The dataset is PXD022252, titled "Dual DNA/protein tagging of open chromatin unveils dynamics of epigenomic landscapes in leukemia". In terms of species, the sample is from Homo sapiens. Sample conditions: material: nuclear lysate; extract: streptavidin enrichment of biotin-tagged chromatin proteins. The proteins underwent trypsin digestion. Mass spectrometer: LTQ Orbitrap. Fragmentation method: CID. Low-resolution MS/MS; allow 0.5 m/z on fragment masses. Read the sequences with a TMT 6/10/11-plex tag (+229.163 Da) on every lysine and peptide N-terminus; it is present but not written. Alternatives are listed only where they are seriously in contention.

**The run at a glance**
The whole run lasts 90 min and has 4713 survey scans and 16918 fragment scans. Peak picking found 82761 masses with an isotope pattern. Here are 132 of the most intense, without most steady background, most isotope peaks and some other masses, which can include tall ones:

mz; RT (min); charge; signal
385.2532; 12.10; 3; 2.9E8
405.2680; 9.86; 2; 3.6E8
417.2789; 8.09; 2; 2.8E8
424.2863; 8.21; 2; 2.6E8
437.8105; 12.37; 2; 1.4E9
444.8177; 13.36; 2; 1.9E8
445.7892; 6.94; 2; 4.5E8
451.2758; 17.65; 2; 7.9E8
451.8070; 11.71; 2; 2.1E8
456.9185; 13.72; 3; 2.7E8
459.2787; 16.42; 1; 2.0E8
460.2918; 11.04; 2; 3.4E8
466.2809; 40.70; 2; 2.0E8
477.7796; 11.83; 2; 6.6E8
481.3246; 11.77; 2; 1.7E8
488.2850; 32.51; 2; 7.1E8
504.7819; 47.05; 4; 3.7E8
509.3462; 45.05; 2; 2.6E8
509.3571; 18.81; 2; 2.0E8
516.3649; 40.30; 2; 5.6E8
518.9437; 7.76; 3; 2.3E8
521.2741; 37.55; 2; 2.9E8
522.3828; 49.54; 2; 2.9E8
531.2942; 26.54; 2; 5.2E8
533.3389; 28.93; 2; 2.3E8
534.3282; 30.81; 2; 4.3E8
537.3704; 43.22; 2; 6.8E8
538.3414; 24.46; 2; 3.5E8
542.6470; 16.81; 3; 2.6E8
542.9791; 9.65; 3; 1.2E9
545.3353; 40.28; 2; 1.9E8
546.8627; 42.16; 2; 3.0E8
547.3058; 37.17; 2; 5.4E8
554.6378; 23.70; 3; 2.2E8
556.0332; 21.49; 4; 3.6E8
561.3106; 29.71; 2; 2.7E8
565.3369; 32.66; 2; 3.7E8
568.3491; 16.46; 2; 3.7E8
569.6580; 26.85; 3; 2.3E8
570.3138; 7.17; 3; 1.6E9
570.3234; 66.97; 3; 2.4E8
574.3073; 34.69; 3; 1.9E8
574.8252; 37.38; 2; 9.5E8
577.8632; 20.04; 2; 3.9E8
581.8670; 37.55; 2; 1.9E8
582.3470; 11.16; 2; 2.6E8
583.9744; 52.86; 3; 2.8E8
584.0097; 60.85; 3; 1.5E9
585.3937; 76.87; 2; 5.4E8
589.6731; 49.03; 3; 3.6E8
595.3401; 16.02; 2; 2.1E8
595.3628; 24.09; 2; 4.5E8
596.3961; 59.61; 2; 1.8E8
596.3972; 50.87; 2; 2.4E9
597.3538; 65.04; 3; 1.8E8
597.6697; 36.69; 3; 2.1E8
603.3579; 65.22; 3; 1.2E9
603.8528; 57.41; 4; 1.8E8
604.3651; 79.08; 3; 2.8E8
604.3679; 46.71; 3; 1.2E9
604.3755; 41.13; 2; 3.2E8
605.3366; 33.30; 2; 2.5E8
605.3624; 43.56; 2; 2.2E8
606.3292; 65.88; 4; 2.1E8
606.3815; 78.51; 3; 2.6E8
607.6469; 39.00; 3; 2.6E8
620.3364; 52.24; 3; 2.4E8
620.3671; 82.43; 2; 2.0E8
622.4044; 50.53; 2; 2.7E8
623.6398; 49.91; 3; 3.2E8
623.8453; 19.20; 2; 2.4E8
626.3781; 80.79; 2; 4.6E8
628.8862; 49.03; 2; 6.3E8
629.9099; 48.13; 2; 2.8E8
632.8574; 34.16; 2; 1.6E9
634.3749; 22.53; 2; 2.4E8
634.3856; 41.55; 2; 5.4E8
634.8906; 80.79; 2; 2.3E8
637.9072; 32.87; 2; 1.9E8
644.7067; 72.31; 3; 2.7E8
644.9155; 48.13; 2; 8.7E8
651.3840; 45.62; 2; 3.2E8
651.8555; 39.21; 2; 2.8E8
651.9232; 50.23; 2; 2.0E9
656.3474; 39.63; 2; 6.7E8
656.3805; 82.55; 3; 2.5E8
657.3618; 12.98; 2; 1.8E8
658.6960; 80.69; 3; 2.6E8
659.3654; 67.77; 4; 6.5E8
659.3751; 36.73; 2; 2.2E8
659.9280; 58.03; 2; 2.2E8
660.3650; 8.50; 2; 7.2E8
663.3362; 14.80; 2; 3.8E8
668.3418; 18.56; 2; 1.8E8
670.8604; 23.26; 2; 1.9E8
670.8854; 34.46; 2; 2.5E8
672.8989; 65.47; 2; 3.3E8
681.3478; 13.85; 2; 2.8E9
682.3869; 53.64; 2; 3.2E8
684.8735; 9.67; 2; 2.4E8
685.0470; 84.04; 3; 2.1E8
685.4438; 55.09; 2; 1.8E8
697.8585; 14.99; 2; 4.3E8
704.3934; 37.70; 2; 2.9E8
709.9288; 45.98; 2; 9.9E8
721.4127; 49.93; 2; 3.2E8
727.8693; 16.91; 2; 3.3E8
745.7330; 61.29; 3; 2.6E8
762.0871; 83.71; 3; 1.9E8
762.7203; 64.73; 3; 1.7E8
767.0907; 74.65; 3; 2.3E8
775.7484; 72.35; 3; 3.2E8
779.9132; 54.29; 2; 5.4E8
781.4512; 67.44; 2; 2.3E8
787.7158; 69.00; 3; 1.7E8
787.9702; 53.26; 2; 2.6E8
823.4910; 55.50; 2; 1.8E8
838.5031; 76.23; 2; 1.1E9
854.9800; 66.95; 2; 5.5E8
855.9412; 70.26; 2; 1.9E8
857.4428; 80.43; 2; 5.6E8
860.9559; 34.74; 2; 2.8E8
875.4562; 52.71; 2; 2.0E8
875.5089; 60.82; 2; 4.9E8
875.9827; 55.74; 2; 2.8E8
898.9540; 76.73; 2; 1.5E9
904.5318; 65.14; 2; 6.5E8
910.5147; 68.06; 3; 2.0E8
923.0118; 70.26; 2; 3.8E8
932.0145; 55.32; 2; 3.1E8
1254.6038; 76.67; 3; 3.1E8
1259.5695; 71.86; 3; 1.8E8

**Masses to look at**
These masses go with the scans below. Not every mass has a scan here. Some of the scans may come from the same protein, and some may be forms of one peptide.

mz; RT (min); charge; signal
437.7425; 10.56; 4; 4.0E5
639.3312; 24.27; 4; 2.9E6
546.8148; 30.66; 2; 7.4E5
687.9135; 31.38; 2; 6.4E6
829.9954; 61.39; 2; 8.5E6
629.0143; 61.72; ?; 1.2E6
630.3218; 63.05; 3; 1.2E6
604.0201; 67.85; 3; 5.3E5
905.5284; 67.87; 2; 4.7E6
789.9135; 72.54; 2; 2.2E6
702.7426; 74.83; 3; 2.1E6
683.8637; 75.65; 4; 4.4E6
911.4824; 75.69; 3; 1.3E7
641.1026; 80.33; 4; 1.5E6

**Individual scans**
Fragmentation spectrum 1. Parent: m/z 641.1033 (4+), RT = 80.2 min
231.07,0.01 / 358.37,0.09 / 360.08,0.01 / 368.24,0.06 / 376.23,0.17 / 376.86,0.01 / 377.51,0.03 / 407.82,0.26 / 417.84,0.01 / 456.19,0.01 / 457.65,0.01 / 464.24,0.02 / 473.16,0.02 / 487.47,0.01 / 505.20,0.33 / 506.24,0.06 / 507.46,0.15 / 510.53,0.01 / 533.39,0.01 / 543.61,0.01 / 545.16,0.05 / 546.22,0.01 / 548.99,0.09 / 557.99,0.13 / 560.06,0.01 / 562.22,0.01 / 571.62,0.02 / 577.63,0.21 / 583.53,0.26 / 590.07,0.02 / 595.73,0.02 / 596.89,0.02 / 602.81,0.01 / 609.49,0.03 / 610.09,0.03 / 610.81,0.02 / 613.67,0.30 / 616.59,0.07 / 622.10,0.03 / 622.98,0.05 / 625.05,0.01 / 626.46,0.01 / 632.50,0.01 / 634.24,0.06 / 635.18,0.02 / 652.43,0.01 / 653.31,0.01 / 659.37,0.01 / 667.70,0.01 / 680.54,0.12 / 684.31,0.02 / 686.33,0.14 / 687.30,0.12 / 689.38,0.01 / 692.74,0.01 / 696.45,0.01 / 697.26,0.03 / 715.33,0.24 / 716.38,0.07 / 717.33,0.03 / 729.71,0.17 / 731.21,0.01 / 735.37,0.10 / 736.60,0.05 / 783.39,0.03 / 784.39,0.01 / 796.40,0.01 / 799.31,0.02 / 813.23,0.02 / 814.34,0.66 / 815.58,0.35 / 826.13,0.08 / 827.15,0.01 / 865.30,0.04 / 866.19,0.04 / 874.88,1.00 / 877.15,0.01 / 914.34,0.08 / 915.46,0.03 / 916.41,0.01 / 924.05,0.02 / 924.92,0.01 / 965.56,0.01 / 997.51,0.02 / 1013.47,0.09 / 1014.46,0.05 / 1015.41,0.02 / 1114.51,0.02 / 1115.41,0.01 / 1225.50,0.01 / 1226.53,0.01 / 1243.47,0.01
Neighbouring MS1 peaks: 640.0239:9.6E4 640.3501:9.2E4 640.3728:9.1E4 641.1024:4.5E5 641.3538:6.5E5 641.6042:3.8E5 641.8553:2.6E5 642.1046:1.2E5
Shortlist:
* GEEVAVPPGLVGYVMVTEEK	near certain, 99%
Protein: Ribonuclease H2 subunit C (RNASEH2C, Q8TDP1)
Assigned peaks:
- y1 +K, 376.23
- y2 +E, 505.20
- y3 +E, 634.24
- y4 +T, 735.37
- y4(2+), 368.24
- y13(2+), 826.13
- y14(2+) +P, 874.88
- y15(2+) +V, 924.05
- b3 +GEE, 545.16
- b5 +VA, 715.33
- b5(2+), 358.37
- b6 +V, 814.34
- b6(2+), 407.82
- b5-H2O, 697.26
- y2 iso1, 506.24
- b3 iso1, 546.22
- y3 iso1, 635.18
- b5 iso1, 716.38

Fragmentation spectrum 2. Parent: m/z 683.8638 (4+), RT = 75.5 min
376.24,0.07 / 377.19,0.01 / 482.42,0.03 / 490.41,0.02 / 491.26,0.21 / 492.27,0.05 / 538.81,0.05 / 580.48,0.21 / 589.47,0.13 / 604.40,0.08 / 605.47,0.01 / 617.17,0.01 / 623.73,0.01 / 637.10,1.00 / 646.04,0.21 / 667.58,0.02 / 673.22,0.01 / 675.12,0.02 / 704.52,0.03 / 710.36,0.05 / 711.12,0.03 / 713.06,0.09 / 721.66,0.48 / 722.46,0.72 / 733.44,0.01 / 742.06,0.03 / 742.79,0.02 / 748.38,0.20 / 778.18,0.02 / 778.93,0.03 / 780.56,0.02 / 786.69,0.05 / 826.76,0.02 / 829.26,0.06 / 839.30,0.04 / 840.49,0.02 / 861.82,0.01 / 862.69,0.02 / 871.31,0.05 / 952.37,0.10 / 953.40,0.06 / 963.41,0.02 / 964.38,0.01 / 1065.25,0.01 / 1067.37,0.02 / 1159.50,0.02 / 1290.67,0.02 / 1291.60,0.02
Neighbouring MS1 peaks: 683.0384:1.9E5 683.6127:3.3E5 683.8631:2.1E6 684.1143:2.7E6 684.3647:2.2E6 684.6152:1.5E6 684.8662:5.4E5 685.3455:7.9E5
Shortlist:
* FELESGALTLPGGPAASGDELDK	near certain, 99%
Protein: Histone-lysine N-methyltransferase 2D (KMT2D, O14686)
Assigned peaks:
- y1 +K, 376.24
- y2 +D, 491.26
- y3 +L, 604.40
- y13(2+), 721.66
- y15(2+) +TL, 829.26
- b4, 748.38
- b9(2+), 589.47
- b10 +L, 1290.67
- b10(2+), 646.04
- y13-H2O(2+), 713.06
- b9-H2O(2+), 580.48
- y2 iso1, 492.27
- y3 iso1, 605.47
- b10 iso1, 1291.60

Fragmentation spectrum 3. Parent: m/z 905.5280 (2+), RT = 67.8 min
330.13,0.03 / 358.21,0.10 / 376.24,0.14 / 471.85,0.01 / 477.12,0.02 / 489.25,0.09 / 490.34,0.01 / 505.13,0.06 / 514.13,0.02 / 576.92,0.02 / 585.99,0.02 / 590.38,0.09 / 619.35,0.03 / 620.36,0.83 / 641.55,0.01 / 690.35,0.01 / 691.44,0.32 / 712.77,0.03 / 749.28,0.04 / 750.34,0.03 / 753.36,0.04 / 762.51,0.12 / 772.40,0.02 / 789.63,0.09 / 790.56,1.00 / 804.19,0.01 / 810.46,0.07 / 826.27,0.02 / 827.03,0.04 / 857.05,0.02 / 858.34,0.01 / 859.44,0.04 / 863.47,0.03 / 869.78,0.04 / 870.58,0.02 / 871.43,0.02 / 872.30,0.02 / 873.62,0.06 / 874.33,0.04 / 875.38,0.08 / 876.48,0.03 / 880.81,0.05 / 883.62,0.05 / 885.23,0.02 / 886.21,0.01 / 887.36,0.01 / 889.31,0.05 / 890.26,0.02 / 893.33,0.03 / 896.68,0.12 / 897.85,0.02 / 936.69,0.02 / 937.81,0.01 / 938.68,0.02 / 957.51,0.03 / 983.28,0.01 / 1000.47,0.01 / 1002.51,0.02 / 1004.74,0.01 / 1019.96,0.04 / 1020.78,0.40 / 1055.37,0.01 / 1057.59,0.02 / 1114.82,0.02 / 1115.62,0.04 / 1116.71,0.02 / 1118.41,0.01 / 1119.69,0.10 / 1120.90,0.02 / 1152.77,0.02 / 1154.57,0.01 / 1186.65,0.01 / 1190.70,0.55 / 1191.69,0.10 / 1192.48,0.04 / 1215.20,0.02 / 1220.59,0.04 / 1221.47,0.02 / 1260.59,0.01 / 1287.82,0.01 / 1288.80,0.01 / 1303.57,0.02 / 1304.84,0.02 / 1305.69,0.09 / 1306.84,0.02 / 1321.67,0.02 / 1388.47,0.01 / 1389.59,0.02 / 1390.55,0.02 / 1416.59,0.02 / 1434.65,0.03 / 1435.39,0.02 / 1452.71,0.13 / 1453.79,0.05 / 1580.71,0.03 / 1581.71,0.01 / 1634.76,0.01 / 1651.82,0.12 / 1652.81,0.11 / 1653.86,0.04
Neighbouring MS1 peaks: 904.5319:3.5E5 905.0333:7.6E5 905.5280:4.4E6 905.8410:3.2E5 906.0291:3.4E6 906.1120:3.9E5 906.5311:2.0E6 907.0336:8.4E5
Shortlist:
* QFDAVLPGYTLK	near certain, 99%
Protein: Histone-lysine N-methyltransferase 2D (KMT2D, O14686)
Assigned peaks:
- y1 +K, 376.24
- y2 +L, 489.25
- y3 +T, 590.38
- y4 +Y, 753.36
- y5 +G, 810.46
- y7 +LP, 1020.78
- y8 +V, 1119.69
- y9 +A, 1190.70
- y10 +D, 1305.69
- y11 +F, 1452.71
- b1 +Q, 358.21
- b2 +F, 505.13
- b3 +D, 620.36
- b4 +A, 691.44
- b5 +V, 790.56
- b8 +LPG, 1057.59
- b9 +Y, 1220.59
- b10 +T, 1321.67
- y7-H2O, 1002.51
- a1, 330.13
- a5, 762.51
- a6, 875.38
- p-H2O(2+), 896.68
- y2 iso1, 490.34
- y9 iso1, 1191.69
- b9 iso1, 1221.47
- y10 iso1, 1306.84
- y11 iso1, 1453.79

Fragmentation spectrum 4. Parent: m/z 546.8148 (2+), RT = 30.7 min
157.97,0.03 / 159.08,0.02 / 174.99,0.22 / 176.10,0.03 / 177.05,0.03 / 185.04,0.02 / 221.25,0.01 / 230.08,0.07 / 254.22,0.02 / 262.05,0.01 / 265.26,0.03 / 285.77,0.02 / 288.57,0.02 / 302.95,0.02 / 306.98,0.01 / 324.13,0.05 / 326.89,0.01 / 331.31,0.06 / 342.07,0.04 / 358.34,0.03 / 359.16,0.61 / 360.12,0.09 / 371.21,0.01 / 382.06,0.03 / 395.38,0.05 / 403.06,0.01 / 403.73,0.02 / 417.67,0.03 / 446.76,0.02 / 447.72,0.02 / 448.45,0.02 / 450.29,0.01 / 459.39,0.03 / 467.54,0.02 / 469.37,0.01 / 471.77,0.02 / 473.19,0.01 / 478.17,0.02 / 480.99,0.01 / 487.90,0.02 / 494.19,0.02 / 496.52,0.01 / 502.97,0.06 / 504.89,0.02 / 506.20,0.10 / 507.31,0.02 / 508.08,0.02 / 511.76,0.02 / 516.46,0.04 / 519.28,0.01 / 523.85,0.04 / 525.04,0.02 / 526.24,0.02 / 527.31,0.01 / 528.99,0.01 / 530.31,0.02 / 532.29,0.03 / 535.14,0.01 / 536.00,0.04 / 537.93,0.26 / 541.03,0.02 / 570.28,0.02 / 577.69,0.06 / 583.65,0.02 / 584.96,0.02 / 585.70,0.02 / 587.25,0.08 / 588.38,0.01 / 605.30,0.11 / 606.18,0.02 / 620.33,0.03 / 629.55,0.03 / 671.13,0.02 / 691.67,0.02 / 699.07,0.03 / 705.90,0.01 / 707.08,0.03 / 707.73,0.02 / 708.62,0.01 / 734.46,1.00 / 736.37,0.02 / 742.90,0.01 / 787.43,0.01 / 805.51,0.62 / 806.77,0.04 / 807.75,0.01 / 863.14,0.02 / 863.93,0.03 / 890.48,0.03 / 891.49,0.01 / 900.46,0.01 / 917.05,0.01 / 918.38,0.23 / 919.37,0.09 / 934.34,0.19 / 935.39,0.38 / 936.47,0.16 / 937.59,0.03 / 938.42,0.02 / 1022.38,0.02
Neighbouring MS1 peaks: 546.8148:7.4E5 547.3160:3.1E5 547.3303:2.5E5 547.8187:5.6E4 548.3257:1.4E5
Shortlist:
* EFVEALR	near certain, 99%
Protein: Interferon-induced helicase C domain-containing protein 1 (IFIH1, Q9BYX4)
Assigned peaks:
- y1 +R, 174.99
- y6, 734.46
- b2 +EF, 506.20
- b3 +V, 605.30
- b5 +EA, 805.51
- b6 +L, 918.38
- y1-NH3, 157.97
- y3-NH3, 342.07
- y5-NH3, 570.28
- a6, 890.48
- y3 or b1, 359.16
- p-H2O(2+), 537.93
- b2 iso1, 507.31
- b3 iso1, 606.18
- b6 iso1, 919.37

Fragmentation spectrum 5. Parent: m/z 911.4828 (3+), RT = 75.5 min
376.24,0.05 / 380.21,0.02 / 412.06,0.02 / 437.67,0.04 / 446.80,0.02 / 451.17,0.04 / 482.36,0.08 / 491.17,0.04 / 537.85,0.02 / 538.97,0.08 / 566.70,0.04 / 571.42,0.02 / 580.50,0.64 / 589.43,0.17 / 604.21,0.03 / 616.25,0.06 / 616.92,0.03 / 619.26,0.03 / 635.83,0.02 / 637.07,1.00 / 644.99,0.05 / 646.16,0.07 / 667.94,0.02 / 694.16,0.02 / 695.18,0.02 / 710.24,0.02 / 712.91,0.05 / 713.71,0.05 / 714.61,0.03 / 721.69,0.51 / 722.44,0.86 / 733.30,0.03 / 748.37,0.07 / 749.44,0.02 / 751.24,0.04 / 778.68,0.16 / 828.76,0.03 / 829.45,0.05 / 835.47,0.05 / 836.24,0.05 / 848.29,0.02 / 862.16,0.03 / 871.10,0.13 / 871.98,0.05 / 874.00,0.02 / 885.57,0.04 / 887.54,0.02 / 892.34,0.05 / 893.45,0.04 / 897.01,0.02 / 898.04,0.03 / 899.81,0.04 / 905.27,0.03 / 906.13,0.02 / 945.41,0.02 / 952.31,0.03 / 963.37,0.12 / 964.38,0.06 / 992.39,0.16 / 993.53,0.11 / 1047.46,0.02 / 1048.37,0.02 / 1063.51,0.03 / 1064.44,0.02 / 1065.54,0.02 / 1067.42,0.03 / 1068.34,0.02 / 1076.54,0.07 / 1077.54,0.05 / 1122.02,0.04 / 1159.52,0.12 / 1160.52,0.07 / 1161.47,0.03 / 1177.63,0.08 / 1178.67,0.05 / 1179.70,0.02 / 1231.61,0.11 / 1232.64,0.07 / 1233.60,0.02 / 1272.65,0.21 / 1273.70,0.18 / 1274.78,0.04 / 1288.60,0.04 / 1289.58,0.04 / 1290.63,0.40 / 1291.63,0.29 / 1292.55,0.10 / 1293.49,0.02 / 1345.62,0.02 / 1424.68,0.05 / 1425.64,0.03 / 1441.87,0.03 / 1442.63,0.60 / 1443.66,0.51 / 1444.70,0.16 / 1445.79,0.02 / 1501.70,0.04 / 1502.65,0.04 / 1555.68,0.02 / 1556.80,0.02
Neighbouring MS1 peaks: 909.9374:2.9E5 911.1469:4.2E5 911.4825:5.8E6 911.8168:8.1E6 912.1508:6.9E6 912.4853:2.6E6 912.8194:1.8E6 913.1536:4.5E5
Same neutral mass as scan 2, at another charge and at about the same time. Shared peaks include scan 2's b4, b9(2+), b10, y1, y2, y3 and y13(2+).
Shortlist:
* FELESGALTLPGGPAASGDELDK	near certain, 99%
Protein: Histone-lysine N-methyltransferase 2D (KMT2D, O14686)
Assigned peaks:
- y1 +K, 376.24
- y2 +D, 491.17
- y3 +L, 604.21
- y4 +E, 733.30
- y5 +D, 848.29
- y7 +SG, 992.39
- y8 +A, 1063.51
- y10 +PA, 1231.61
- y10(2+), 616.25
- y11 +G, 1288.60
- y12 +G, 1345.62
- y13 +P, 1442.63
- y13(2+), 721.69
- y14 +L, 1555.68
- y14(2+), 778.68
- y16(2+) +LT, 885.57
- b3 +FEL, 619.26
- b4 +E, 748.37
- b6 +SG, 892.34
- b7 +A, 963.37
- b7(2+), 482.36
- b8 +L, 1076.54
- b9 +T, 1177.63
- b9(2+), 589.43
- b10 +L, 1290.63
- b13 +PGG, 1501.70
- b16(2+) +PAA, 871.10
- y13-H2O, 1424.68
- b9-H2O, 1159.52
- b10-H2O, 1272.65
- b4 iso1, 749.44
- b7 iso1, 964.38
- y7 iso1, 993.53
- y8 iso1, 1064.44
- b8 iso1, 1077.54
- b9-H2O iso1, 1160.52
- y10 iso1, 1232.64
- b10-H2O iso1, 1273.70
- y11 iso1, 1289.58
- b10 iso1, 1291.63
- y13 iso1, 1443.66
- b13 iso1, 1502.65
- y14 iso1, 1556.80

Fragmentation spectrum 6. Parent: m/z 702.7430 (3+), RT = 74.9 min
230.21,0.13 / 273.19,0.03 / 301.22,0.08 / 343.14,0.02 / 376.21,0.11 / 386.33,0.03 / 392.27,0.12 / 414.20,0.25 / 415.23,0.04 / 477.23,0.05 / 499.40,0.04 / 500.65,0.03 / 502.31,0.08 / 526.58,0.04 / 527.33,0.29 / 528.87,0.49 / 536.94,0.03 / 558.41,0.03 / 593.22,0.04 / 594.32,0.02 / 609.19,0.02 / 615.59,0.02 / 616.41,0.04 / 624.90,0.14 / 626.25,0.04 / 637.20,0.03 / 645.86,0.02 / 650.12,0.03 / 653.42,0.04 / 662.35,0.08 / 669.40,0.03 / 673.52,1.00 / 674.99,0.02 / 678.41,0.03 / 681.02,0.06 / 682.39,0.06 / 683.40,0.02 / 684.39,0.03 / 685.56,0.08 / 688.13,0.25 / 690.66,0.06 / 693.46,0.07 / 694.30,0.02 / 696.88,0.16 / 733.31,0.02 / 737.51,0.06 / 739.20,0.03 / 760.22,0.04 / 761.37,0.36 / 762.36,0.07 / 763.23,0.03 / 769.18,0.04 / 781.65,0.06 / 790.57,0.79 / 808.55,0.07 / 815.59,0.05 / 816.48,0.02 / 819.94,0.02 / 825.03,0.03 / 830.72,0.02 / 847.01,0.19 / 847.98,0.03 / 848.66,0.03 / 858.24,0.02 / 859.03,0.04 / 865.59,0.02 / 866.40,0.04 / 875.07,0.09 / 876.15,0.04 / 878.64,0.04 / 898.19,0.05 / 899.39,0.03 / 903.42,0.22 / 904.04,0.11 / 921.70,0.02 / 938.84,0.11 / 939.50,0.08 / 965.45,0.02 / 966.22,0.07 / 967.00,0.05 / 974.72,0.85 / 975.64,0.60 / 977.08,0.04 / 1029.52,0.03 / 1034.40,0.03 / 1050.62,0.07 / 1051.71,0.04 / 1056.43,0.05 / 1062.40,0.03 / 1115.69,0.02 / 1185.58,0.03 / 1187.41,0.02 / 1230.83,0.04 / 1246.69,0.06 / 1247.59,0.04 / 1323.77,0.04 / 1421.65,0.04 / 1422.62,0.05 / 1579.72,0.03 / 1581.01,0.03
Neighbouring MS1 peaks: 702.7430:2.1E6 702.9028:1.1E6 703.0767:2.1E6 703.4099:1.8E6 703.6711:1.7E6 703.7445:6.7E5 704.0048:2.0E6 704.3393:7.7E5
Shortlist: unidentified

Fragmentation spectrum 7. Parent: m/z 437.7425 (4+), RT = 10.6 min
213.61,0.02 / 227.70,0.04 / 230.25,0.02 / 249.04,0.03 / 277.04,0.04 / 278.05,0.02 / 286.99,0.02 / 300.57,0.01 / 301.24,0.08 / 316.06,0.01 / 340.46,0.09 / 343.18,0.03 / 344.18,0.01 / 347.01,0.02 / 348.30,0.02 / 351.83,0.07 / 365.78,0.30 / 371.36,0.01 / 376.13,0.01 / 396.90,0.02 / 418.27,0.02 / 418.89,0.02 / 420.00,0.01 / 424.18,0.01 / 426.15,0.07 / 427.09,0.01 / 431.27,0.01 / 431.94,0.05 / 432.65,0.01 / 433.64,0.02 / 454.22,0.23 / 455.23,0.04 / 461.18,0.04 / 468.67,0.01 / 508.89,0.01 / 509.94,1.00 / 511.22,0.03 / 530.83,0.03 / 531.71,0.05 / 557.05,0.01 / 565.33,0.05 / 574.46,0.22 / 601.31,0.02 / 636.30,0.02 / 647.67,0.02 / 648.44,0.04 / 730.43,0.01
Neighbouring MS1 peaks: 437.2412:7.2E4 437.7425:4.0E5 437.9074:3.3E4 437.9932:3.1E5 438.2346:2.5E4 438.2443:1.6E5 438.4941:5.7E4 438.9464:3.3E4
Shortlist:
* SHFEPERPYK	near certain, 99%
Protein: Zinc finger protein ZXDC (ZXDC, Q2QGD7)
Assigned peaks:
- y5(2+), 461.18
- y6(2+) +P, 509.94
- y6(3+), 340.46
- y7(2+) +E, 574.46
- b2 +SH, 454.22
- b2(2+), 227.70
- b3(2+) +F, 301.24
- b4(2+) +E, 365.78
- b2 iso1, 455.23

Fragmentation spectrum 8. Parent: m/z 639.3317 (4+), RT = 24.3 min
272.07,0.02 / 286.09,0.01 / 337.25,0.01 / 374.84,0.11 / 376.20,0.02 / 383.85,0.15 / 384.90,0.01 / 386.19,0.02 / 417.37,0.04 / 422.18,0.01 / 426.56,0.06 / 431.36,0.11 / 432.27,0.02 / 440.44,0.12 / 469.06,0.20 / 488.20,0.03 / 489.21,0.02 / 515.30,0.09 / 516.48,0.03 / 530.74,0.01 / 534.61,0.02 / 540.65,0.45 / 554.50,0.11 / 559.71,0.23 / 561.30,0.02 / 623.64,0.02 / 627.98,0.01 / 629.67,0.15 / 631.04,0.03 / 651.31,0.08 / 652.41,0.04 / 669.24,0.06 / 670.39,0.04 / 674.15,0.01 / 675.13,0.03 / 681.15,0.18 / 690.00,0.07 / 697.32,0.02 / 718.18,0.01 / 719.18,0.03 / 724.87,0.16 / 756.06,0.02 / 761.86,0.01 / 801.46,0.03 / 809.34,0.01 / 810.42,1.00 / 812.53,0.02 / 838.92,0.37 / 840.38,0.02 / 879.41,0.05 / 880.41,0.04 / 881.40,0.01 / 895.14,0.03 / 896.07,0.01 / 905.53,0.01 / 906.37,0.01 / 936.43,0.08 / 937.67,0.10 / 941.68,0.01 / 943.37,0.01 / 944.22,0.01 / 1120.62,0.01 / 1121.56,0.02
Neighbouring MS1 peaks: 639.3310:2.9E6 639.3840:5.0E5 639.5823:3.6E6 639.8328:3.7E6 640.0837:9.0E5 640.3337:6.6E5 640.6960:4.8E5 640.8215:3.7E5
Shortlist:
* GVEPGPLGPEERPPPAADASEPR	near certain, 99%
Protein: Histone-lysine N-methyltransferase 2D (KMT2D, O14686)
Assigned peaks:
- y2 +PR, 272.07
- y4 +SE, 488.20
- y11(2+), 554.50
- y15(3+), 540.65
- y17(2+) +LG, 895.14
- y18(3+) +P, 629.67
- b3 +GVE, 515.30
- b5 +PG, 669.24
- b6(2+) +P, 383.85
- b7 +L, 879.41
- b7(2+), 440.44
- b8 +G, 936.43
- b12(2+), 724.87
- b5-H2O, 651.31
- b14-H2O(2+), 812.53
- b3 iso1, 516.48
- b5-H2O iso1, 652.41

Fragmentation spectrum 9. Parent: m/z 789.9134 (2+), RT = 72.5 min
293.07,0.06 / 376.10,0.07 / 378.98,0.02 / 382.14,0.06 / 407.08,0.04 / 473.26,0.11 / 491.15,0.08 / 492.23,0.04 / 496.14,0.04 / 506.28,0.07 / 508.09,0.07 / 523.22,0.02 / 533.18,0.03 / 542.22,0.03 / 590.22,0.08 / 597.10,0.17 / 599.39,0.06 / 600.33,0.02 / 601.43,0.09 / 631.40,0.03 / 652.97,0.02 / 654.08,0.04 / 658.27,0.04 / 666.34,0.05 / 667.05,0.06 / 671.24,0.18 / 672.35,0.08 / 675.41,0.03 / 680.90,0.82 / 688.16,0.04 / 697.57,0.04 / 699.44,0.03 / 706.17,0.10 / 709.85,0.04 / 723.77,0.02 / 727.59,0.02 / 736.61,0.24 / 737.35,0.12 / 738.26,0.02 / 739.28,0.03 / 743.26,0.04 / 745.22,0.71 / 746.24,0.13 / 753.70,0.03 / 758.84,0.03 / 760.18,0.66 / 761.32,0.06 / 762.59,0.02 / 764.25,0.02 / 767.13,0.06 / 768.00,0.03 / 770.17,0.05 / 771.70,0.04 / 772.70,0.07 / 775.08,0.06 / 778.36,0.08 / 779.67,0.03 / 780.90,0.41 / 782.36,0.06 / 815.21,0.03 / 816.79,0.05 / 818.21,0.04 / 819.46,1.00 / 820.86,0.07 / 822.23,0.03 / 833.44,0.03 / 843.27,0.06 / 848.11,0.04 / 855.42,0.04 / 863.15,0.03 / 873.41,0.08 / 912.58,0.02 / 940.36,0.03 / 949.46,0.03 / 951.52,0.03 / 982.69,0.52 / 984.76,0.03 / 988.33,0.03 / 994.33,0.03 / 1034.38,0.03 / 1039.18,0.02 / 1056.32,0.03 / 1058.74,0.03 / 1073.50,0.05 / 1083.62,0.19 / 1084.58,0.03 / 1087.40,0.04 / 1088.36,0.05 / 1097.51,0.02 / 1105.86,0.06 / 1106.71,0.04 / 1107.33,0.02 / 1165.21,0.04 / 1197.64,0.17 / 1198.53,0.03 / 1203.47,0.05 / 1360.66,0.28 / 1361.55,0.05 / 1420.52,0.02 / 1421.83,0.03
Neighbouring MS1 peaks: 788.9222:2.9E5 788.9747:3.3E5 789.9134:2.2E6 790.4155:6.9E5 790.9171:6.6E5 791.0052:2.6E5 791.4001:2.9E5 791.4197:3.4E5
Shortlist:
* YISLIYTNYEA	near certain, 99%
Protein: Glutathione S-transferase P (GSTP1, P09211)
Assigned peaks:
- y3 +YEA, 382.14
- y4 +N, 496.14
- y5 +T, 597.10
- y6 +Y, 760.18
- y7 +I, 873.41
- y9 +SL, 1073.50
- b2 +YI, 506.28
- b5 +SLI, 819.46
- b6 +Y, 982.69
- b7 +T, 1083.62
- b8 +N, 1197.64
- b9 +Y, 1360.66
- y6-NH3, 743.26
- y7-H2O, 855.42
- p-H2O(2+), 780.90
- y6 iso1, 761.32
- b7 iso1, 1084.58
- b8 iso1, 1198.53
- b9 iso1, 1361.55

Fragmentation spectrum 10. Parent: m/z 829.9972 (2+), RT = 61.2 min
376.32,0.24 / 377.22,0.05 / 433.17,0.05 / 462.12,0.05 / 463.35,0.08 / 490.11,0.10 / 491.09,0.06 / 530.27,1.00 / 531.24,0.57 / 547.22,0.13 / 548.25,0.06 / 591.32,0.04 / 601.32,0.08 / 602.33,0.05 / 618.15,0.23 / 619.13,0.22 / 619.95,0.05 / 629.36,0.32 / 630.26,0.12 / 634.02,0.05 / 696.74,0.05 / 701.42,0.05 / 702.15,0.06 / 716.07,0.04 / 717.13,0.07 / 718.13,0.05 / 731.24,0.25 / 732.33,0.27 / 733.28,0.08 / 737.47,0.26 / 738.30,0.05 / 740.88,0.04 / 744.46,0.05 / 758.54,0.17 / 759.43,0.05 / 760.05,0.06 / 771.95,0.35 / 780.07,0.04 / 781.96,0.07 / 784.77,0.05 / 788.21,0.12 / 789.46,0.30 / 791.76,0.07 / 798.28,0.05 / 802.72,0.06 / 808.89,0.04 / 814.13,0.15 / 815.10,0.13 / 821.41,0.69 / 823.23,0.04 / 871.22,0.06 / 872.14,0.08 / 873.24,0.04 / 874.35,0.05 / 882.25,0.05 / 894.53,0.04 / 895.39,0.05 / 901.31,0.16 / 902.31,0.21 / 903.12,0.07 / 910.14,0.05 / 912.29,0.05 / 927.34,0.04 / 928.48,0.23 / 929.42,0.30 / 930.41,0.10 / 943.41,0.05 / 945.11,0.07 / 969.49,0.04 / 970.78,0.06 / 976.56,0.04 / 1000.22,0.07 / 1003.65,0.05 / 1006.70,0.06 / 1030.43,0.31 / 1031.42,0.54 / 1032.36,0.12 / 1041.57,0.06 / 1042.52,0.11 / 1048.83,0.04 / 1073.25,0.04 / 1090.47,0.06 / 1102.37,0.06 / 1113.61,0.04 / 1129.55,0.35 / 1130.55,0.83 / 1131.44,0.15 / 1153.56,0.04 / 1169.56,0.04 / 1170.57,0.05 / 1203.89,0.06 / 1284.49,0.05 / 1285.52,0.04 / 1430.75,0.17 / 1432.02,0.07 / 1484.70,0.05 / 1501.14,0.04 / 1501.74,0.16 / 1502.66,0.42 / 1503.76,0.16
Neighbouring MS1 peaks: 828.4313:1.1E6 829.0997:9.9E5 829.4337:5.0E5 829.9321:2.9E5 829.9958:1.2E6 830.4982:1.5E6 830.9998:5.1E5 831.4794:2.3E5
Shortlist:
* PYGALGLEVPGK	near certain, 99%
Protein: Histone-lysine N-methyltransferase 2D (KMT2D, O14686)
Assigned peaks:
- y1 +K, 376.32
- y2 +G, 433.17
- y3 +P, 530.27
- y4 +V, 629.36
- y5 +E, 758.54
- y7 +GL, 928.48
- y8 +L, 1041.57
- y10 +GA, 1169.56
- b2 +PY, 490.11
- b3 +G, 547.22
- b4 +A, 618.15
- b5 +L, 731.24
- b6 +G, 788.21
- b7 +L, 901.31
- b8 +E, 1030.43
- b9 +V, 1129.55
- a2, 462.12
- y1 iso1, 377.22
- b3 iso1, 548.25
- y4 iso1, 630.26
- y5 iso1, 759.43

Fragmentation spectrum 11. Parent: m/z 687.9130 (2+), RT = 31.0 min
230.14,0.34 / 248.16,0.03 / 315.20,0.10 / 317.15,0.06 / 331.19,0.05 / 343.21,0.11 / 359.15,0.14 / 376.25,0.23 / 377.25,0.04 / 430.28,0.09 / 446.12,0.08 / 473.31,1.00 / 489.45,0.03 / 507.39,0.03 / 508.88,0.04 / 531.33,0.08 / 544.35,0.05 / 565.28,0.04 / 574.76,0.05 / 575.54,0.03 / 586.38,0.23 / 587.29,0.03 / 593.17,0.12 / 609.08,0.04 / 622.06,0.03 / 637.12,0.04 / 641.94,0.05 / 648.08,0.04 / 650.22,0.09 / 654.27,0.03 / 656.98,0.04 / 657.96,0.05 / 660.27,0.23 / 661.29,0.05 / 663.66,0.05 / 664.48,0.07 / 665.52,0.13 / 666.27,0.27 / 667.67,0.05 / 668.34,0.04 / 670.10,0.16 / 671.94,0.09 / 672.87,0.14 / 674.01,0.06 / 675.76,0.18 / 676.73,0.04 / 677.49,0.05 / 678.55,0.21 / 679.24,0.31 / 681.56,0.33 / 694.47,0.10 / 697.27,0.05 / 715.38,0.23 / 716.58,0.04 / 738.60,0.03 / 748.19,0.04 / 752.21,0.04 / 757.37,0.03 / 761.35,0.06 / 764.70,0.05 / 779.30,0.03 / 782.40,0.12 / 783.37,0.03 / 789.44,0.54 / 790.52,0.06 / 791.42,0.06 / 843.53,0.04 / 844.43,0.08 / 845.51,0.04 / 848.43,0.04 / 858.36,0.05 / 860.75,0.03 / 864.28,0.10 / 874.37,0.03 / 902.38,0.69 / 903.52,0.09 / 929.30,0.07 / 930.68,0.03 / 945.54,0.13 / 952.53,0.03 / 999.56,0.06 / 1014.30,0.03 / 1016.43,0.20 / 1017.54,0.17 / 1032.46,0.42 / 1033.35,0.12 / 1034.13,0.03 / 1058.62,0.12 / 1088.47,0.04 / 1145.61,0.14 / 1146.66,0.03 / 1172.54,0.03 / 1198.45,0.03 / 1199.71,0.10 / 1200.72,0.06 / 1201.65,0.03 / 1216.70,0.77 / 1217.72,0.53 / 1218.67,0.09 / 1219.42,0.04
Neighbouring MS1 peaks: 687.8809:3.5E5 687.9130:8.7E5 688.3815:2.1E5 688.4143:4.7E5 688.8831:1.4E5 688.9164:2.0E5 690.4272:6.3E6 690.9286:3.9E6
Shortlist:
* ISTEELPK	near certain, 99%
Protein: Histone-lysine N-methyltransferase 2D (KMT2D, O14686)
Assigned peaks:
- y1 +K, 376.25
- y2 +P, 473.31
- y3 +L, 586.38
- y4 +E, 715.38
- y5 +E, 844.43
- y6 +T, 945.54
- y7 +S, 1032.46
- b1 +I, 343.21
- b2 +S, 430.28
- b3 +T, 531.33
- b4 +E, 660.27
- b5 +E, 789.44
- b6 +L, 902.38
- b7 +P, 999.56
- y1-NH3, 359.15
- a1, 315.20
- a5, 761.35
- p-H2O(2+), 679.24
- y1 iso1, 377.25
- y3 iso1, 587.29
- b4 iso1, 661.29
- y4 iso1, 716.58
- b5 iso1, 790.52
- y5 iso1, 845.51
- b6 iso1, 903.52
- y7 iso1, 1033.35

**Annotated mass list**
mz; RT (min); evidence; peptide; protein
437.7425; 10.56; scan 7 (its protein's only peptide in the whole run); SHFEPERPYK; ZXDC (rests on one peptide)
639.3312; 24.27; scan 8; GVEPGPLGPEERPPPAADASEPR; KMT2D
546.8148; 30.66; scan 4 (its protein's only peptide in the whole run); EFVEALR; IFIH1 (rests on one peptide)
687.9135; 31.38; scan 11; ISTEELPK; KMT2D
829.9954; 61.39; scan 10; PYGALGLEVPGK; KMT2D
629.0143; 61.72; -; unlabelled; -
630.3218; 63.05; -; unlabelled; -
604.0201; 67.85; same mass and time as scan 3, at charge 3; QFDAVLPGYTLK; KMT2D
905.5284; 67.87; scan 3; QFDAVLPGYTLK; KMT2D
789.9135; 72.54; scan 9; YISLIYTNYEA; GSTP1
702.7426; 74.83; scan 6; unlabelled; -
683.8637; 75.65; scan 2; FELESGALTLPGGPAASGDELDK; KMT2D
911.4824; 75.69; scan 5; FELESGALTLPGGPAASGDELDK; KMT2D
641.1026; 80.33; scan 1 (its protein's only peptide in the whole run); GEEVAVPPGLVGYVMVTEEK; RNASEH2C (rests on one peptide)

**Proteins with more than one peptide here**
- Scans 2, 3, 5, 8, 10 and 11: 5 peptides of Histone-lysine N-methyltransferase 2D (KMT2D, O14686). These scans cover residues 1878-1885, 3088-3110, 3213-3235, 4757-4768 and 4859-4870 of its 5537 residues.